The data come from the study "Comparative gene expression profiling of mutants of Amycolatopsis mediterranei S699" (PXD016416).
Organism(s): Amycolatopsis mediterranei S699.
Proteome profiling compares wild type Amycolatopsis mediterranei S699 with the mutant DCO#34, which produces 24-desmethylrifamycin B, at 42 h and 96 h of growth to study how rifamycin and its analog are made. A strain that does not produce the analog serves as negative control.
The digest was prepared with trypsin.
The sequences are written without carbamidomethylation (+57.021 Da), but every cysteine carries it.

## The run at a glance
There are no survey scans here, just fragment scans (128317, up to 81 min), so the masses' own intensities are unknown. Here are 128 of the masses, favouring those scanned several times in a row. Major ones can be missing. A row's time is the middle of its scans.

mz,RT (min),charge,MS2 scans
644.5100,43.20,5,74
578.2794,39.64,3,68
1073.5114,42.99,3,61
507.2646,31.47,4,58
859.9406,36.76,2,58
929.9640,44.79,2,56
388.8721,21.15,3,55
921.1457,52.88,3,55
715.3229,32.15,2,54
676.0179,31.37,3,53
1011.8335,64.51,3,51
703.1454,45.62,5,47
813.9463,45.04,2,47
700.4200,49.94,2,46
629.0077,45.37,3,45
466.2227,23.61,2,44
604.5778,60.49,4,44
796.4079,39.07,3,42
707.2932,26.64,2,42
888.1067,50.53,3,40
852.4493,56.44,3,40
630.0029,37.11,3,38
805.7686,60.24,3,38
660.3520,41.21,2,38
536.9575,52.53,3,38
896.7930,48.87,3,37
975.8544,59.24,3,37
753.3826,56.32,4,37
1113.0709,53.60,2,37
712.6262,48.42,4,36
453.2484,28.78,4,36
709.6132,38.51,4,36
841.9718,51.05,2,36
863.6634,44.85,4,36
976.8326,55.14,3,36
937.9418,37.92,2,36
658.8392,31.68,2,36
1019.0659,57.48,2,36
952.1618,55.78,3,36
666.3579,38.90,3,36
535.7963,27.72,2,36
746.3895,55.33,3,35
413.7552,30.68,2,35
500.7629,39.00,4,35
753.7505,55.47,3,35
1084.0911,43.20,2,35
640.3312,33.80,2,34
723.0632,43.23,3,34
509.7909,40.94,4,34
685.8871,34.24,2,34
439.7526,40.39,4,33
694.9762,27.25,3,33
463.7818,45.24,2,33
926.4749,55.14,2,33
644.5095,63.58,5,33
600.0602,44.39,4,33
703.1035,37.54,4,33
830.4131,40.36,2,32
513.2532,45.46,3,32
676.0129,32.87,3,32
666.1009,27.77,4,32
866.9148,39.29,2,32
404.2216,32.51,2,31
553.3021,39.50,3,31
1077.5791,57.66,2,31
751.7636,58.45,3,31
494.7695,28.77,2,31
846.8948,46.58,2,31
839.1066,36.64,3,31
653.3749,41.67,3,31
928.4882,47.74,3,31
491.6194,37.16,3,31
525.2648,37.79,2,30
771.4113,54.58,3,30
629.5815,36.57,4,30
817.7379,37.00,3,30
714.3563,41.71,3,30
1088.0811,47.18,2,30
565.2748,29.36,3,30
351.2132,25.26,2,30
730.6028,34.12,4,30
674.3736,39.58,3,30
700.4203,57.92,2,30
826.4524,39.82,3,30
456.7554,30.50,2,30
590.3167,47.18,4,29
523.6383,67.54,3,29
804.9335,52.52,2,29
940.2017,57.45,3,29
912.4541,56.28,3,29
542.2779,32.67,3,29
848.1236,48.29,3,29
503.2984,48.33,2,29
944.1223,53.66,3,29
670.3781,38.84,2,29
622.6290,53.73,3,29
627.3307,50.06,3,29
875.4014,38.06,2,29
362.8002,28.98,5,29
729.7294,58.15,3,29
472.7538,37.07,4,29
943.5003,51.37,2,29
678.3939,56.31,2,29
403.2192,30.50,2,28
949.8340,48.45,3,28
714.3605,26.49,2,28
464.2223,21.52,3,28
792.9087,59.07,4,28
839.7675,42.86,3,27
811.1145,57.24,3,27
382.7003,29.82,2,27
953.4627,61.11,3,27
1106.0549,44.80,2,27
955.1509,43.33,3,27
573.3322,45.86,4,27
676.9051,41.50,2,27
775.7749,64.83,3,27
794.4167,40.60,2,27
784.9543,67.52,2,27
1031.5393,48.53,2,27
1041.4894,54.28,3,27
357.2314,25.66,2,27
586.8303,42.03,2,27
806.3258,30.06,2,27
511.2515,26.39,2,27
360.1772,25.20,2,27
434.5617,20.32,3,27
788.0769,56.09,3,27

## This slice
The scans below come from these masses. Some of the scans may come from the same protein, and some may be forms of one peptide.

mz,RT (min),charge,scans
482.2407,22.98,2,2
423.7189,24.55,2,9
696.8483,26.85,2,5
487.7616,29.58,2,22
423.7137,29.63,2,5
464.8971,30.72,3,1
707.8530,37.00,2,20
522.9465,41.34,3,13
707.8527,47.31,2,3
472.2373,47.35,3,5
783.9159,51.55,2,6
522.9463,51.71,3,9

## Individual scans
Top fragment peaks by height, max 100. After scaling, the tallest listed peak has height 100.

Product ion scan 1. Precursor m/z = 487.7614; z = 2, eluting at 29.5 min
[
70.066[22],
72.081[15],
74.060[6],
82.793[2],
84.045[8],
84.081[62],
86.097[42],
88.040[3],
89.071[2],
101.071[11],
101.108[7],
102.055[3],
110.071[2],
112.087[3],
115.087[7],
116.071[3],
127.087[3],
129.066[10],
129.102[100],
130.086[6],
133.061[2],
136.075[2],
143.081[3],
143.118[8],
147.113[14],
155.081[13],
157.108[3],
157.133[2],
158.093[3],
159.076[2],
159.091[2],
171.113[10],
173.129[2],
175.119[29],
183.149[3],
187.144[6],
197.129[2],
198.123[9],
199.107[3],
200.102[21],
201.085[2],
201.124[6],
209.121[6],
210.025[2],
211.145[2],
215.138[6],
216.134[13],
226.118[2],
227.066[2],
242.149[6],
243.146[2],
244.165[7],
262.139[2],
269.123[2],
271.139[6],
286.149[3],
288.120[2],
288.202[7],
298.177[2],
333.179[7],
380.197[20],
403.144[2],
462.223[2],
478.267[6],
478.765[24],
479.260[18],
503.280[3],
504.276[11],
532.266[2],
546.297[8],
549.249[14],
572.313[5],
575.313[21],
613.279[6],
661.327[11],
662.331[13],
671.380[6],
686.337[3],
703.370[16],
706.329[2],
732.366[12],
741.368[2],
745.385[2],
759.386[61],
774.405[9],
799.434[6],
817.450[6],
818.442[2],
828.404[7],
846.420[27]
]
What each peak is: 147.11 is y1+, 262.14 is y2+, 333.18 is y3+, 462.22 is y4+, 549.25 is y5+, 662.33 is y6+, 759.39 is y7+, 380.20 is y7++, 846.42 is y8+, 216.13 is b2+, 828.40 is b8+, 129.10 is y1-H2O+, 130.09 is y1-NH3+, 741.37 is y7-H2O+, 198.12 is b2-H2O+, 199.11 is b2-NH3+, 101.11 is a1+, 288.12 is int(SEA), 298.18 is int(SPL), 403.14 is int(SEAD), 613.28 is int(PLSEAD), 70.07 is imm P, 84.05 is imm E-H2O, 84.08 is imm K-NH3, 86.10 is imm L/I, 88.04 is imm D, 102.06 is imm E
Best candidate: KSPLSEADK
Assignment confidence: near certain, 99%
Source protein: Starvation-inducible DNA protecting protein (RAM_45510, A0A9R0P7B7)

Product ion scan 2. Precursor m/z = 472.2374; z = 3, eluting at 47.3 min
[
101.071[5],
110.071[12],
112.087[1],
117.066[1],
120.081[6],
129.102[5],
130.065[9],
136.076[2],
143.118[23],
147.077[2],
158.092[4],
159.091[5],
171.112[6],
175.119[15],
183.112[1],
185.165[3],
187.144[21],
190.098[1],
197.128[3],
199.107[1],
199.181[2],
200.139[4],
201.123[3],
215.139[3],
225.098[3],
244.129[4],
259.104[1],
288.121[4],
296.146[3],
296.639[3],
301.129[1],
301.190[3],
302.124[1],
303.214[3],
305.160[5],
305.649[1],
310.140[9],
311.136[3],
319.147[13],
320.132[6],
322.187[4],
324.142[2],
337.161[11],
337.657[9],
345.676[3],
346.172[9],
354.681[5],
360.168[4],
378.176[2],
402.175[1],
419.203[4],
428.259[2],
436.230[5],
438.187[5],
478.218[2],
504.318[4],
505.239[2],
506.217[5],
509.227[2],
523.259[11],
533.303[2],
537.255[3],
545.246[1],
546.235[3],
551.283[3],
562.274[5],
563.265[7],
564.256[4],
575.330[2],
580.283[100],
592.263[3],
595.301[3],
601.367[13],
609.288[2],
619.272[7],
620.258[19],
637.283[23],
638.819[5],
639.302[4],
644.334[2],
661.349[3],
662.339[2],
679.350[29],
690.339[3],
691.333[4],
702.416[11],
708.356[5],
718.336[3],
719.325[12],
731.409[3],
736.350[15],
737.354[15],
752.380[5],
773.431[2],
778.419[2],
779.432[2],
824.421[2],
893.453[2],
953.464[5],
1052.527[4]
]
What each peak is: 175.12 is y1+, 322.19 is y2+, 436.23 is y3+, 523.26 is y4+, 580.28 is y5+, 679.35 is y6+, 778.42 is y7+, 337.16 is b3+, 637.28 is b5+, 319.15 is b5++, 736.35 is b6+, 158.09 is y1-NH3+, 305.16 is y2-NH3+, 419.20 is y3-NH3+, 562.27 is y5-H2O+, 320.13 is b3-NH3+, 506.22 is b4-NH3+, 619.27 is b5-H2O+, 620.26 is b5-NH3+, 310.14 is b5-H2O++, 718.34 is b6-H2O+, 719.33 is b6-NH3+, 360.17 is b6-NH3++, 101.07 is a1+, 609.29 is a5+, 708.36 is a6+, 244.13 is int(VGS), 259.10 is int(GSN), 301.13 is int(WN), 324.14 is int(HW), 438.19 is int(HWN), 509.23 is int(AHWN), 537.26 is int(HWNV), 110.07 is imm H, 112.09 is imm R-NH3, 120.08 is imm F, 159.09 is imm W
Best candidate: QAHWNVVGSNFR
Assignment confidence: near certain, 99%
Source protein: Starvation-inducible DNA protecting protein (RAM_45510, A0A9R0P7B7)

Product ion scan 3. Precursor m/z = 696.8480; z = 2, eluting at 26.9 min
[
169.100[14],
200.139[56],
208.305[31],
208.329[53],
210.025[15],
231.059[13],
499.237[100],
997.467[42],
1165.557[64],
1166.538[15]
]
What each peak is: 997.47 is y10+, 499.24 is y10++, 1165.56 is y12+, 200.14 is a2+
Best candidate: QVPAPQGDADAPAR
Assignment confidence: toss-up, 60%
Source protein: Elongation factor 4 (lepA, A0A9R0UC20), if the peptide is right

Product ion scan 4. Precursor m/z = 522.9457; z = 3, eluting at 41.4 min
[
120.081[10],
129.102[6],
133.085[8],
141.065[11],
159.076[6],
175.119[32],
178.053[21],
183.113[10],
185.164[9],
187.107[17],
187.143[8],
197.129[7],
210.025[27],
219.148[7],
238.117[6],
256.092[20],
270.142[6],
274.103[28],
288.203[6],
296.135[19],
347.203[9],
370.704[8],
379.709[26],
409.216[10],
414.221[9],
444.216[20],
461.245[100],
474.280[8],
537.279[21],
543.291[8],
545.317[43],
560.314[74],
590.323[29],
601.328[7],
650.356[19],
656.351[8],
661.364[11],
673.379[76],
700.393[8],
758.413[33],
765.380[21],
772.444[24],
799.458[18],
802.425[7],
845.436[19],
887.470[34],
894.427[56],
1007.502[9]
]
What each peak is: 175.12 is y1+, 347.20 is y3+, 461.25 is y4+, 560.31 is y5+, 159.08 is b2+, 296.14 is b3+, 409.22 is b4+, 537.28 is b5+, 650.36 is b6+, 765.38 is b7+, 894.43 is b8+, 1007.50 is b9+, 444.22 is y4-NH3+, 543.29 is y5-NH3+, 141.07 is b2-H2O+
Best candidate: SAHLQLDELVNTAR
Assignment confidence: near certain, 99%
Source protein: Starvation-inducible DNA protecting protein (RAM_45510, A0A9R0P7B7)
Probably co-isolated: GTDVQAWIR, 2+, precursor 523.28. Ions: 274.10 is b3+, 288.20 is y2+, 474.28 is y3+, 545.32 is y4+, 673.38 is y5+, 772.44 is y6+, 887.47 is y7+

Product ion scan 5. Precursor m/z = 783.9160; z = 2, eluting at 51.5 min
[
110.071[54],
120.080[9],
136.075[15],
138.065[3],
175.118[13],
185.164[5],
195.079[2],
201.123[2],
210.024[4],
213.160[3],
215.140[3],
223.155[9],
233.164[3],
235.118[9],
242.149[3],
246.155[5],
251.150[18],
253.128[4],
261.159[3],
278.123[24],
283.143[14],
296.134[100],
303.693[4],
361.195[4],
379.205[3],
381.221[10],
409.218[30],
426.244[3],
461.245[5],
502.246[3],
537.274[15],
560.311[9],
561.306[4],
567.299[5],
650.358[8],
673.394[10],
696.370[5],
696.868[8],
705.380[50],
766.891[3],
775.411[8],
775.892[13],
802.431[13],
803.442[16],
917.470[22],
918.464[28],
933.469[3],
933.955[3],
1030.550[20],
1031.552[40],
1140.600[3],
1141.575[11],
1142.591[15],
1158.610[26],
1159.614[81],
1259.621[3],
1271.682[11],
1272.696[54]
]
Same neutral mass as scan 4, at another charge, but 10 min later. Shared peaks include scan 4's b3+, b4+, b5+, b6+, y1+, y4+ and y5+.
What each peak is: 175.12 is y1+, 246.16 is y2+, 461.25 is y4+, 560.31 is y5+, 673.39 is y6+, 802.43 is y7+, 917.47 is y8+, 1030.55 is y9+, 1158.61 is y10+, 1271.68 is y11+, 296.13 is b3+, 409.22 is b4+, 537.27 is b5+, 650.36 is b6+, 696.87 is b13++, 1140.60 is y10-H2O+, 1141.58 is y10-NH3+, 696.37 is y12-NH3++, 278.12 is b3-H2O+, 381.22 is a4+, 775.41 is prec-NH3++, 185.16 is int(LV-CO), 213.16 is int(LV), 223.16 is int(HL-CO), 242.15 is int(LQ), 251.15 is int(HL), 379.21 is int(HLQ), 110.07 is imm H
Best candidate: SAHLQLDELVNTAR
Assignment confidence: near certain, 99%
Source protein: Starvation-inducible DNA protecting protein (RAM_45510, A0A9R0P7B7)

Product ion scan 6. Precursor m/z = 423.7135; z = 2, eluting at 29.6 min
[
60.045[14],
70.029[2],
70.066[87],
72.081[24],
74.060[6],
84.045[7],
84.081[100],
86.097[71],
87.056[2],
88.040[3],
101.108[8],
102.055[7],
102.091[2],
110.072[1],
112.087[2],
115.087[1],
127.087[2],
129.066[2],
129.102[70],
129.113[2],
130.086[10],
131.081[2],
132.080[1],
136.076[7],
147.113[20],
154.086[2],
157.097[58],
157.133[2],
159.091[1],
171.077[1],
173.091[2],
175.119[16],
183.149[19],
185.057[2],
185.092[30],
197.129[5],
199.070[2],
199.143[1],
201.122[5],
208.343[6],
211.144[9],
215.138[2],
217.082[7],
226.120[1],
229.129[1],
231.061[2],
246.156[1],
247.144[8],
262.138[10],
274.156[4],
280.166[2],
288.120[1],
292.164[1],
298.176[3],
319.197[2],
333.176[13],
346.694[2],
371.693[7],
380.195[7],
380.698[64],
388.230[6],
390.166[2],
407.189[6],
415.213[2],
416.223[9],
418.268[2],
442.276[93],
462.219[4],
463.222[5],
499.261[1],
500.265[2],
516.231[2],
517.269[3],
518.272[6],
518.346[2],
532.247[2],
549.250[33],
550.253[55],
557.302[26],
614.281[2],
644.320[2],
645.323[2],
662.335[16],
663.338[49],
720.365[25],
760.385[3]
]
Compared with scan 1, this peptide measures about 128.10 Da lighter. Recurring here: that scan's y1+, y2+, y3+, y4+, y5+, y6+ and y7++.
What each peak is: 147.11 is y1+, 262.14 is y2+, 333.18 is y3+, 462.22 is y4+, 549.25 is y5+, 662.34 is y6+, 380.20 is y7++, 185.09 is b2+, 298.18 is b3+, 129.10 is y1-H2O+, 130.09 is y1-NH3+, 644.32 is y6-H2O+, 280.17 is b3-H2O+, 60.05 is a1+, 157.10 is a2+, 288.12 is int(SEA), 70.07 is imm P, 84.05 is imm E-H2O, 84.08 is imm K-NH3, 86.10 is imm L/I, 88.04 is imm D, 101.11 is imm K, 102.06 is imm E
Best candidate: SPLSEADK
Assignment confidence: near certain, 99%
Source protein: Starvation-inducible DNA protecting protein (RAM_45510, A0A9R0P7B7)

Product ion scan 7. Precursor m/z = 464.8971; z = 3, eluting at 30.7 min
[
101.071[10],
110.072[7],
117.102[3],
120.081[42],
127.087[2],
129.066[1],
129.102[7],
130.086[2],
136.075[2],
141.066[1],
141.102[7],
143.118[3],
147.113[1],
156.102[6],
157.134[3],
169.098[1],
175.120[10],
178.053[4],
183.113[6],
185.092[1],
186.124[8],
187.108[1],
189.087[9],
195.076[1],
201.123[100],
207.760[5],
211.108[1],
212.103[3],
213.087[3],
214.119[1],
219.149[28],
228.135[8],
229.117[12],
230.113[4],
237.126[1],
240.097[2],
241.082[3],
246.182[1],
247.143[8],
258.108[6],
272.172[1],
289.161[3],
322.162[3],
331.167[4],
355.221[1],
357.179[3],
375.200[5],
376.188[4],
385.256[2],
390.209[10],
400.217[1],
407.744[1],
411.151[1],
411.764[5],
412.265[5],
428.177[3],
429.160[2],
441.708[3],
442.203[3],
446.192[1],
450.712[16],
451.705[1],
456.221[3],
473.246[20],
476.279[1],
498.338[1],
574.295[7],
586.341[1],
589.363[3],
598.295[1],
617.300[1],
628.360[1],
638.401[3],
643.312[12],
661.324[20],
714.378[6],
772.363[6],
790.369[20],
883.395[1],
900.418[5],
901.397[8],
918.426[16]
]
What each peak is: 175.12 is y1+, 772.36 is y8+, 900.42 is y9+, 450.71 is y9++, 228.14 is b2+, 883.40 is y9-NH3+, 441.71 is y9-H2O++, 442.20 is y9-NH3++, 211.11 is b2-NH3+, 661.32 is b7-NH3+, 101.07 is a1+
Best candidate: QVPAPQGDADAPAR
Assignment confidence: likely, 75%
Source protein: Elongation factor 4 (lepA, A0A9R0UC20), if the peptide is right

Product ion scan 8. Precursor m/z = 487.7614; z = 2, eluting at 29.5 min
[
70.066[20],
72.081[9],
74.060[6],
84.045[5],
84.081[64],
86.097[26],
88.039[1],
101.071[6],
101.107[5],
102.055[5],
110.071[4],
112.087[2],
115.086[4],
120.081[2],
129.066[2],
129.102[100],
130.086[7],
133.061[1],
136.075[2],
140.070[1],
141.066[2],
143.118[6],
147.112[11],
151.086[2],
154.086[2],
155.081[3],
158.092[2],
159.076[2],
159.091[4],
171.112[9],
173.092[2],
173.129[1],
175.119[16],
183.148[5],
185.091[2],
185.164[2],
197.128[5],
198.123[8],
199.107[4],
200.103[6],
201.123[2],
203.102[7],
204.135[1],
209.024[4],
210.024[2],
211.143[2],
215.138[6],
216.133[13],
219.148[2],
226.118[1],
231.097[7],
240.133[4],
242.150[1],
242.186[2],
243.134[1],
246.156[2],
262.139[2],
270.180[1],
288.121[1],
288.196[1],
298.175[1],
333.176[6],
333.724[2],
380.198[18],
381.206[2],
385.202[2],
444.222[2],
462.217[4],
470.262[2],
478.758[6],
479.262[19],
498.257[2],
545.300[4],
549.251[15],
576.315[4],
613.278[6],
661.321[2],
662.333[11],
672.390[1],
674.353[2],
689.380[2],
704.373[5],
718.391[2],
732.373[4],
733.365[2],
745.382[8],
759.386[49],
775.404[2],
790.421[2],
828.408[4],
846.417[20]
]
The same precursor as scan 1 and at about the same time. The peaks in common include that scan's y2+, y3+, y4+, y5+, y6+, y7+, y7++ and y8+.
What each peak is: 147.11 is y1+, 262.14 is y2+, 333.18 is y3+, 462.22 is y4+, 549.25 is y5+, 662.33 is y6+, 759.39 is y7+, 380.20 is y7++, 846.42 is y8+, 216.13 is b2+, 828.41 is b8+, 129.10 is y1-H2O+, 130.09 is y1-NH3+, 198.12 is b2-H2O+, 199.11 is b2-NH3+, 101.11 is a1+, 478.76 is prec-H2O++, 288.12 is int(SEA), 298.18 is int(SPL), 498.26 is int(PLSEA), 613.28 is int(PLSEAD), 70.07 is imm P, 84.05 is imm E-H2O, 84.08 is imm K-NH3, 86.10 is imm L/I, 88.04 is imm D, 102.06 is imm E
Best candidate: KSPLSEADK
Assignment confidence: near certain, 99%
Source protein: Starvation-inducible DNA protecting protein (RAM_45510, A0A9R0P7B7)

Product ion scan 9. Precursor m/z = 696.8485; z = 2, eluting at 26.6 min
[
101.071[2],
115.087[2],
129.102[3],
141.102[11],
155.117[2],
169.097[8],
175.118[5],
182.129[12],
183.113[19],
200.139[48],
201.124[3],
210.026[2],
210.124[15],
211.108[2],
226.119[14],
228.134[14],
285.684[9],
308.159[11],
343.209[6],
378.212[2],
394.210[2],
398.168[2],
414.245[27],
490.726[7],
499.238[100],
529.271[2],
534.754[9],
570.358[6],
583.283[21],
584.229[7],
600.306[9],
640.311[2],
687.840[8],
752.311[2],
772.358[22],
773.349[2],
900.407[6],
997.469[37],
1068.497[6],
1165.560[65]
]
What each peak is: 175.12 is y1+, 343.21 is y3+, 414.25 is y4+, 529.27 is y5+, 600.31 is y6+, 772.36 is y8+, 900.41 is y9+, 997.47 is y10+, 499.24 is y10++, 1068.50 is y11+, 534.75 is y11++, 1165.56 is y12+, 583.28 is y12++, 228.13 is b2+, 490.73 is y10-NH3++, 210.12 is b2-H2O+, 211.11 is b2-NH3+, 308.16 is b3-NH3+, 378.21 is b4-H2O+, 101.07 is a1+, 200.14 is a2+, 687.84 is prec-H2O++, 141.10 is int(PA-CO), 169.10 is int(PA), 226.12 is int(PQ), 394.21 is int(PAPQ), 398.17 is int(PQGD), 584.23 is int(PQGDAD)
Best candidate: QVPAPQGDADAPAR
Assignment confidence: near certain, 99%
Source protein: Elongation factor 4 (lepA, A0A9R0UC20)

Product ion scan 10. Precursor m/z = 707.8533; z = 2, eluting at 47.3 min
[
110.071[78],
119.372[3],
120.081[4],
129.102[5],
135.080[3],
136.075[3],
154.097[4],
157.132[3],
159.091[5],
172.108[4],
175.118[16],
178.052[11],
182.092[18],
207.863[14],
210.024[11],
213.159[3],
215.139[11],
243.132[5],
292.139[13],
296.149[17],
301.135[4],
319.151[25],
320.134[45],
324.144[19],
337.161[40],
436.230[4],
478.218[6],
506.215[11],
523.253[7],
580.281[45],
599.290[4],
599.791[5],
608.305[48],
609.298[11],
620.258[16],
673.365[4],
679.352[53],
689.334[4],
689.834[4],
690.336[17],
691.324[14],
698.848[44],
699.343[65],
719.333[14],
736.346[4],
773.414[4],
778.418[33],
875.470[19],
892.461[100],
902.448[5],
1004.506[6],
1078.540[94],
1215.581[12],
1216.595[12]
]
Same neutral mass as scan 2, in a different charge state and at about the same time. Recurring here: scan 2's b3+, b6+, y1+, y3+, y5+, y6+ and y7+.
What each peak is: 175.12 is y1+, 436.23 is y3+, 580.28 is y5+, 679.35 is y6+, 778.42 is y7+, 892.46 is y8+, 1078.54 is y9+, 608.31 is y10++, 337.16 is b3+, 736.35 is b6+, 599.29 is y10-H2O++, 599.79 is y10-NH3++, 182.09 is b2-H2O+, 319.15 is b3-H2O+, 320.13 is b3-NH3+, 506.22 is b4-NH3+, 620.26 is b5-NH3+, 172.11 is a2+, 698.85 is prec-H2O++, 699.34 is prec-NH3++, 296.15 is int(HW-CO), 324.14 is int(HW), 110.07 is imm H, 120.08 is imm F, 159.09 is imm W
Best candidate: QAHWNVVGSNFR
Assignment confidence: near certain, 99%
Source protein: Starvation-inducible DNA protecting protein (RAM_45510, A0A9R0P7B7)

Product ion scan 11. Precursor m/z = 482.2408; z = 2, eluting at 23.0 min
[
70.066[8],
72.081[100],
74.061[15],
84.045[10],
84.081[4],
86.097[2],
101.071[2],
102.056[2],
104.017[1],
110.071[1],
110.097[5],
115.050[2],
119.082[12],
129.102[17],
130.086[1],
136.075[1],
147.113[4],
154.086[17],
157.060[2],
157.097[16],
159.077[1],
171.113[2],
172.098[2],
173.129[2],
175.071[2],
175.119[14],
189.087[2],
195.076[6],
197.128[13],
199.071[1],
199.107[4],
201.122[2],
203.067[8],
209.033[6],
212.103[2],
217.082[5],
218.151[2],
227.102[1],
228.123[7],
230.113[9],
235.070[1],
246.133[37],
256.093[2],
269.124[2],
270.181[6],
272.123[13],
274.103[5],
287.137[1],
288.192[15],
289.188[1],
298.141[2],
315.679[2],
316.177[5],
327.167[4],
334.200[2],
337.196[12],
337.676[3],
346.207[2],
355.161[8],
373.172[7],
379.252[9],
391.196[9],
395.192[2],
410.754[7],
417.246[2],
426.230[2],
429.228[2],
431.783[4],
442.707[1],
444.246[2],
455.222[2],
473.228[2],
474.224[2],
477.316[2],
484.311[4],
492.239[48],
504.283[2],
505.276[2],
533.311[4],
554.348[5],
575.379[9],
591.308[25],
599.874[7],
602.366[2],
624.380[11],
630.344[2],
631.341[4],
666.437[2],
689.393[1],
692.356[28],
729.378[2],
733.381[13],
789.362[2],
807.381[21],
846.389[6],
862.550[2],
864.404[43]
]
What each peak is: 175.12 is y1+, 391.20 is y3+, 492.24 is y4+, 591.31 is y5+, 692.36 is y6+, 807.38 is y7+, 864.40 is y8+, 157.10 is b2+, 272.12 is b3+, 373.17 is b4+, 789.36 is b8+, 287.14 is y2-NH3+, 337.68 is y6-H2O++, 395.19 is y7-H2O++, 846.39 is y8-H2O+, 355.16 is b4-H2O+, 129.10 is a2+, 173.13 is int(TV-CO), 189.09 is int(TS), 199.07 is int(DT-H2O), 201.12 is int(TV), 217.08 is int(DT), 256.09 is int(GDT-H2O), 274.10 is int(GDT), 72.08 is imm V, 74.06 is imm T, 84.05 is imm E-H2O, 102.06 is imm E
Best candidate: VGDTVTSER
Assignment confidence: near certain, 99%
Source protein: Elongation factor 4 (lepA, A0A9R0UC20)

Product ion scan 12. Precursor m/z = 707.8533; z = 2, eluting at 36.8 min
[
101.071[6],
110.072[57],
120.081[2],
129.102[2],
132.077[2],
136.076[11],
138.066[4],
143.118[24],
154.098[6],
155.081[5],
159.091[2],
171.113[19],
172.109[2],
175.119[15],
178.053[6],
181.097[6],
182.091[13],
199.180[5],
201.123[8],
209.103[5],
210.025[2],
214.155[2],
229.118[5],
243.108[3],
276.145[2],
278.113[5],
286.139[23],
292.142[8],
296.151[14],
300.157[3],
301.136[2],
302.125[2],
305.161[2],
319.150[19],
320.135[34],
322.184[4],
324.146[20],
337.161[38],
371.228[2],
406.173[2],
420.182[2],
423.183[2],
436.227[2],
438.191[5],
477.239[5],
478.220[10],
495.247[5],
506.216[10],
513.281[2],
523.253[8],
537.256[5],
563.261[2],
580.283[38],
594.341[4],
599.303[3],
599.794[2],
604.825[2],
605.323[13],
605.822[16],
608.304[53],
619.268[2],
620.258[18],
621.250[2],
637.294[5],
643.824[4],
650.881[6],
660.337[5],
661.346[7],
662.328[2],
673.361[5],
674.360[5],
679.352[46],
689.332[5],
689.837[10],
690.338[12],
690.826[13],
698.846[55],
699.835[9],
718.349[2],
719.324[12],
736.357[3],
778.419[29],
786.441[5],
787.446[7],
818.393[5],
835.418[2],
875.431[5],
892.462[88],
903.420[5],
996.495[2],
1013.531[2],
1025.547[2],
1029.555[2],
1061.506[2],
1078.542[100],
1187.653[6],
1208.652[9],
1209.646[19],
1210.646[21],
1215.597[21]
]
The same precursor as scan 10, but 11 min earlier. Recurring here: that scan's y1+, y3+, y5+, y6+, y7+, y8+, y9+ and y10++.
What each peak is: 175.12 is y1+, 322.18 is y2+, 436.23 is y3+, 580.28 is y5+, 679.35 is y6+, 778.42 is y7+, 892.46 is y8+, 1078.54 is y9+, 1215.60 is y10+, 608.30 is y10++, 643.82 is y11++, 337.16 is b3+, 736.36 is b6+, 835.42 is b7+, 305.16 is y2-NH3+, 563.26 is y5-NH3+, 661.35 is y6-H2O+, 662.33 is y6-NH3+, 1061.51 is y9-NH3+, 599.30 is y10-H2O++, 599.79 is y10-NH3++, 182.09 is b2-H2O+, 319.15 is b3-H2O+, 320.14 is b3-NH3+, 506.22 is b4-NH3+, 619.27 is b5-H2O+, 620.26 is b5-NH3+, 718.35 is b6-H2O+, 719.32 is b6-NH3+, 818.39 is b7-NH3+, 101.07 is a1+, 172.11 is a2+, 698.85 is prec-H2O++, 209.10 is int(AH), 296.15 is int(HW-CO), 324.15 is int(HW), 406.17 is int(GSNF), 438.19 is int(HWN), 537.26 is int(HWNV), 110.07 is imm H, 120.08 is imm F, 159.09 is imm W
Best candidate: QAHWNVVGSNFR
Assignment confidence: near certain, 99%
Source protein: Starvation-inducible DNA protecting protein (RAM_45510, A0A9R0P7B7)

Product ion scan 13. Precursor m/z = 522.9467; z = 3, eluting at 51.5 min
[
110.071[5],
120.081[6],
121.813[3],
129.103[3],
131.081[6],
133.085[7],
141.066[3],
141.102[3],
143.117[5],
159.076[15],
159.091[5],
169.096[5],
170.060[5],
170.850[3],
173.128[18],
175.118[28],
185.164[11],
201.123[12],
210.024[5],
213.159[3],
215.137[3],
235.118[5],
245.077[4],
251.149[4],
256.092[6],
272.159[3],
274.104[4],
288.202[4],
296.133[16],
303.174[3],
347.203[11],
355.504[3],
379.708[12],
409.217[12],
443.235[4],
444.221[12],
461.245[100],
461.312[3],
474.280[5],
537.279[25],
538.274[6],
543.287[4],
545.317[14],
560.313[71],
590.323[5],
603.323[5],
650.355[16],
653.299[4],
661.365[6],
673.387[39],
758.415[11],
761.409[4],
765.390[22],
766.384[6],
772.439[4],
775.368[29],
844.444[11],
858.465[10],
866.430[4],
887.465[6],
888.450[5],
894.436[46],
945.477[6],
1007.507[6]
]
The same neutral mass as scan 5, at another charge and at about the same time. The peaks in common include scan 5's b3+, b4+, b5+, b6+, y1+, y4+, y5+ and y6+.
What each peak is: 175.12 is y1+, 347.20 is y3+, 461.25 is y4+, 560.31 is y5+, 673.39 is y6+, 159.08 is b2+, 296.13 is b3+, 409.22 is b4+, 537.28 is b5+, 650.36 is b6+, 765.39 is b7+, 894.44 is b8+, 1007.51 is b9+, 443.24 is y4-H2O+, 444.22 is y4-NH3+, 543.29 is y5-NH3+, 141.07 is b2-H2O+, 131.08 is a2+, 866.43 is a8+, 185.16 is int(LV-CO), 213.16 is int(LV), 245.08 is int(DE), 251.15 is int(HL), 110.07 is imm H
Best candidate: SAHLQLDELVNTAR
Assignment confidence: near certain, 99%
Source protein: Starvation-inducible DNA protecting protein (RAM_45510, A0A9R0P7B7)

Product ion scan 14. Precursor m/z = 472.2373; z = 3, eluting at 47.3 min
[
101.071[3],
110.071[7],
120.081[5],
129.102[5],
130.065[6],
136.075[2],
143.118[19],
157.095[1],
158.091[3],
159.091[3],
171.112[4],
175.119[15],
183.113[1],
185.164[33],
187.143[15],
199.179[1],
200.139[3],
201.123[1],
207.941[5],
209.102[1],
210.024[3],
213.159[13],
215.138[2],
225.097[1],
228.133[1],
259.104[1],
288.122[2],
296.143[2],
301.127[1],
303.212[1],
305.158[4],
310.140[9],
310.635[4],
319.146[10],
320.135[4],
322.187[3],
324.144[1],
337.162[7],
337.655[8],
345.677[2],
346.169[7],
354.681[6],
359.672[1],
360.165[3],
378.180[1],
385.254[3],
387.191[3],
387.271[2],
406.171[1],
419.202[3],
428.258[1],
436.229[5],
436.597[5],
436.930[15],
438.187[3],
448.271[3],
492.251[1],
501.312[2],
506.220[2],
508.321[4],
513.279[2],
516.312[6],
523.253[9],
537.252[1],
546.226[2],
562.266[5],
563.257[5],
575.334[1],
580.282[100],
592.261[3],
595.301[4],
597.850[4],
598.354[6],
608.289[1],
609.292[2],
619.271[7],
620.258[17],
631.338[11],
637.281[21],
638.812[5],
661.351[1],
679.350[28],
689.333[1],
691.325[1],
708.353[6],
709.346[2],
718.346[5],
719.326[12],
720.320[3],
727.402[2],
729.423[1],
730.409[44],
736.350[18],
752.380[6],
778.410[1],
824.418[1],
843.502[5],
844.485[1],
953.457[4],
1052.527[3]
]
The same precursor as scan 2 and at about the same time. Recurring here: that scan's b6+, y1+, y2+, y3+, y4+, y5+, y6+ and y7+.
What each peak is: 175.12 is y1+, 322.19 is y2+, 436.23 is y3+, 523.25 is y4+, 580.28 is y5+, 679.35 is y6+, 778.41 is y7+, 337.16 is b3+, 637.28 is b5+, 319.15 is b5++, 736.35 is b6+, 158.09 is y1-NH3+, 305.16 is y2-NH3+, 419.20 is y3-NH3+, 562.27 is y5-H2O+, 563.26 is y5-NH3+, 320.14 is b3-NH3+, 506.22 is b4-NH3+, 619.27 is b5-H2O+, 620.26 is b5-NH3+, 310.14 is b5-H2O++, 310.64 is b5-NH3++, 718.35 is b6-H2O+, 719.33 is b6-NH3+, 359.67 is b6-H2O++, 360.17 is b6-NH3++, 101.07 is a1+, 609.29 is a5+, 708.35 is a6+, 129.10 is int(VG-CO), 157.10 is int(VG), 209.10 is int(AH), 259.10 is int(GSN), 301.13 is int(WN), 324.14 is int(HW), 406.17 is int(GSNF), 438.19 is int(HWN), 537.25 is int(HWNV), 110.07 is imm H, 120.08 is imm F, 159.09 is imm W
Best candidate: QAHWNVVGSNFR
Assignment confidence: near certain, 99%
Source protein: Starvation-inducible DNA protecting protein (RAM_45510, A0A9R0P7B7)

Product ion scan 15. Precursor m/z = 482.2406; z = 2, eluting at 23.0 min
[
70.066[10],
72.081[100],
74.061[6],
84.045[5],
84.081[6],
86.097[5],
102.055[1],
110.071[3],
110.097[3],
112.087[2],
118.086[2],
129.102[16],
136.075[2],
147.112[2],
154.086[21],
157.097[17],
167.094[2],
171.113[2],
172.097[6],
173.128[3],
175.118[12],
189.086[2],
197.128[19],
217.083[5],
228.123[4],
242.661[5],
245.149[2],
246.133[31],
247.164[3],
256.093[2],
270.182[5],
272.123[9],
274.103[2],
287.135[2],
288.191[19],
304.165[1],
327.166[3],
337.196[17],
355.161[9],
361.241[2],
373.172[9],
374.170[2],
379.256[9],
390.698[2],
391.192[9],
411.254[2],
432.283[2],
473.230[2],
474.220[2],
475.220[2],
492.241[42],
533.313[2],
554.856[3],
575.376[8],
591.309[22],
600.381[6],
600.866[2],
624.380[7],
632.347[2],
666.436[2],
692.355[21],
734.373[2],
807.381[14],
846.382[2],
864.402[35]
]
The same precursor as scan 11 and at about the same time. The peaks in common include that scan's b4+, y1+, y3+, y4+, y5+, y6+, y7+ and y8+.
What each peak is: 175.12 is y1+, 391.19 is y3+, 492.24 is y4+, 591.31 is y5+, 692.36 is y6+, 807.38 is y7+, 864.40 is y8+, 157.10 is b2+, 272.12 is b3+, 373.17 is b4+, 287.14 is y2-NH3+, 374.17 is y3-NH3+, 355.16 is b4-H2O+, 129.10 is a2+, 473.23 is prec-H2O++, 189.09 is int(TS), 217.08 is int(DT), 256.09 is int(GDT-H2O), 274.10 is int(GDT), 72.08 is imm V, 74.06 is imm T, 84.05 is imm E-H2O, 102.06 is imm E, 112.09 is imm R-NH3
Best candidate: VGDTVTSER
Assignment confidence: near certain, 99%
Source protein: Elongation factor 4 (lepA, A0A9R0UC20)

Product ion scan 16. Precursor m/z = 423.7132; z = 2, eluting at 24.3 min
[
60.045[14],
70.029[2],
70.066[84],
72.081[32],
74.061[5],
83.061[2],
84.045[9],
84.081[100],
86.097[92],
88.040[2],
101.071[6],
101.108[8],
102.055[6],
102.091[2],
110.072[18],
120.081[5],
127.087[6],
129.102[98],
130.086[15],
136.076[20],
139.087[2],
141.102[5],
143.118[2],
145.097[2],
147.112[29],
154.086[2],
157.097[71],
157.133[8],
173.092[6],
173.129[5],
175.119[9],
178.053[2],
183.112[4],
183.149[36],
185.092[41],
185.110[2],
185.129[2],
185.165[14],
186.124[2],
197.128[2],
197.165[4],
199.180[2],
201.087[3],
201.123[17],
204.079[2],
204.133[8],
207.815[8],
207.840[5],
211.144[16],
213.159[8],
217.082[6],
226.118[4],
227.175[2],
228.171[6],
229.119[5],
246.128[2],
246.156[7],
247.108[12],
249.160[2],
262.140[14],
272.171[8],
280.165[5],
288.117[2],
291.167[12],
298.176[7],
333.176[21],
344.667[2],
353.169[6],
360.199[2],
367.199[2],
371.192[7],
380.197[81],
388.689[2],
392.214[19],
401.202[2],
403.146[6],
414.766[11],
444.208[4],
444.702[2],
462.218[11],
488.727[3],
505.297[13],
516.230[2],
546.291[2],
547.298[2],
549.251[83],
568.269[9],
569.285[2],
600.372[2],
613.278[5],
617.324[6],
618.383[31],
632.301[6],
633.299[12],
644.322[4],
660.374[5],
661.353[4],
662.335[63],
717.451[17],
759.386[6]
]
The same precursor as scan 6, but 5 min earlier. The peaks in common include that scan's b3+, y1+, y2+, y3+, y4+, y5+, y6+ and y7++.
What each peak is: 147.11 is y1+, 262.14 is y2+, 333.18 is y3+, 462.22 is y4+, 549.25 is y5+, 662.34 is y6+, 759.39 is y7+, 380.20 is y7++, 185.09 is b2+, 298.18 is b3+, 129.10 is y1-H2O+, 130.09 is y1-NH3+, 444.21 is y4-H2O+, 644.32 is y6-H2O+, 371.19 is y7-H2O++, 280.17 is b3-H2O+, 367.20 is b4-H2O+, 60.05 is a1+, 157.10 is a2+, 173.09 is int(EA-CO), 173.13 is int(LS-CO), 183.11 is int(LS-H2O), 183.15 is int(PL-CO), 201.09 is int(EA), 201.12 is int(LS), 211.14 is int(PL), 217.08 is int(SE), 288.12 is int(SEA), 401.20 is int(LSEA), 403.15 is int(SEAD), 613.28 is int(PLSEAD), 70.07 is imm P, 84.05 is imm E-H2O, 84.08 is imm K-NH3, 86.10 is imm L/I, 88.04 is imm D, 101.11 is imm K, 102.06 is imm E
Best candidate: SPLSEADK
Assignment confidence: near certain, 99%
Source protein: Starvation-inducible DNA protecting protein (RAM_45510, A0A9R0P7B7)
Probably co-isolated: KVLLTSGK, 2+, precursor 423.28. Ions: 204.13 is y2+, 228.17 is b2+, 291.17 is y3+, 392.21 is y4+, 505.30 is y5+, 618.38 is y6+, 717.45 is y7+

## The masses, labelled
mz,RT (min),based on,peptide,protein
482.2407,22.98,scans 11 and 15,VGDTVTSER,lepA
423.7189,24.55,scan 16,SPLSEADK,Starvation-inducible DNA protecting protein (A0A9R0P7B7)
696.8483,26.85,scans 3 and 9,QVPAPQGDADAPAR,lepA
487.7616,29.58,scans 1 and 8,KSPLSEADK,Starvation-inducible DNA protecting protein (A0A9R0P7B7)
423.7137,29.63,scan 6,SPLSEADK,Starvation-inducible DNA protecting protein (A0A9R0P7B7)
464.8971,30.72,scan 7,QVPAPQGDADAPAR (uncertain),"lepA, if the peptide is right"
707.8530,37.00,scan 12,QAHWNVVGSNFR,Starvation-inducible DNA protecting protein (A0A9R0P7B7)
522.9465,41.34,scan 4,SAHLQLDELVNTAR,Starvation-inducible DNA protecting protein (A0A9R0P7B7)
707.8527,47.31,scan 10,QAHWNVVGSNFR,Starvation-inducible DNA protecting protein (A0A9R0P7B7)
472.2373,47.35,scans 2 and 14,QAHWNVVGSNFR,Starvation-inducible DNA protecting protein (A0A9R0P7B7)
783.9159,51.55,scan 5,SAHLQLDELVNTAR,Starvation-inducible DNA protecting protein (A0A9R0P7B7)
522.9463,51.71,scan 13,SAHLQLDELVNTAR,Starvation-inducible DNA protecting protein (A0A9R0P7B7)

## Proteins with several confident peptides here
- Scans 1, 2, 4, 5, 6, 8, 10, 12, 13, 14 and 16: 4 peptides of Starvation-inducible DNA protecting protein (RAM_45510, A0A9R0P7B7). These scans cover residues 7-15 and 38-63 of its 158 residues.
- Scans 9, 11 and 15: 2 peptides of Elongation factor 4 (lepA, A0A9R0UC20). These scans cover residues 192-205 and 283-291 of its 616 residues. Scans 3 and 7 may belong here too.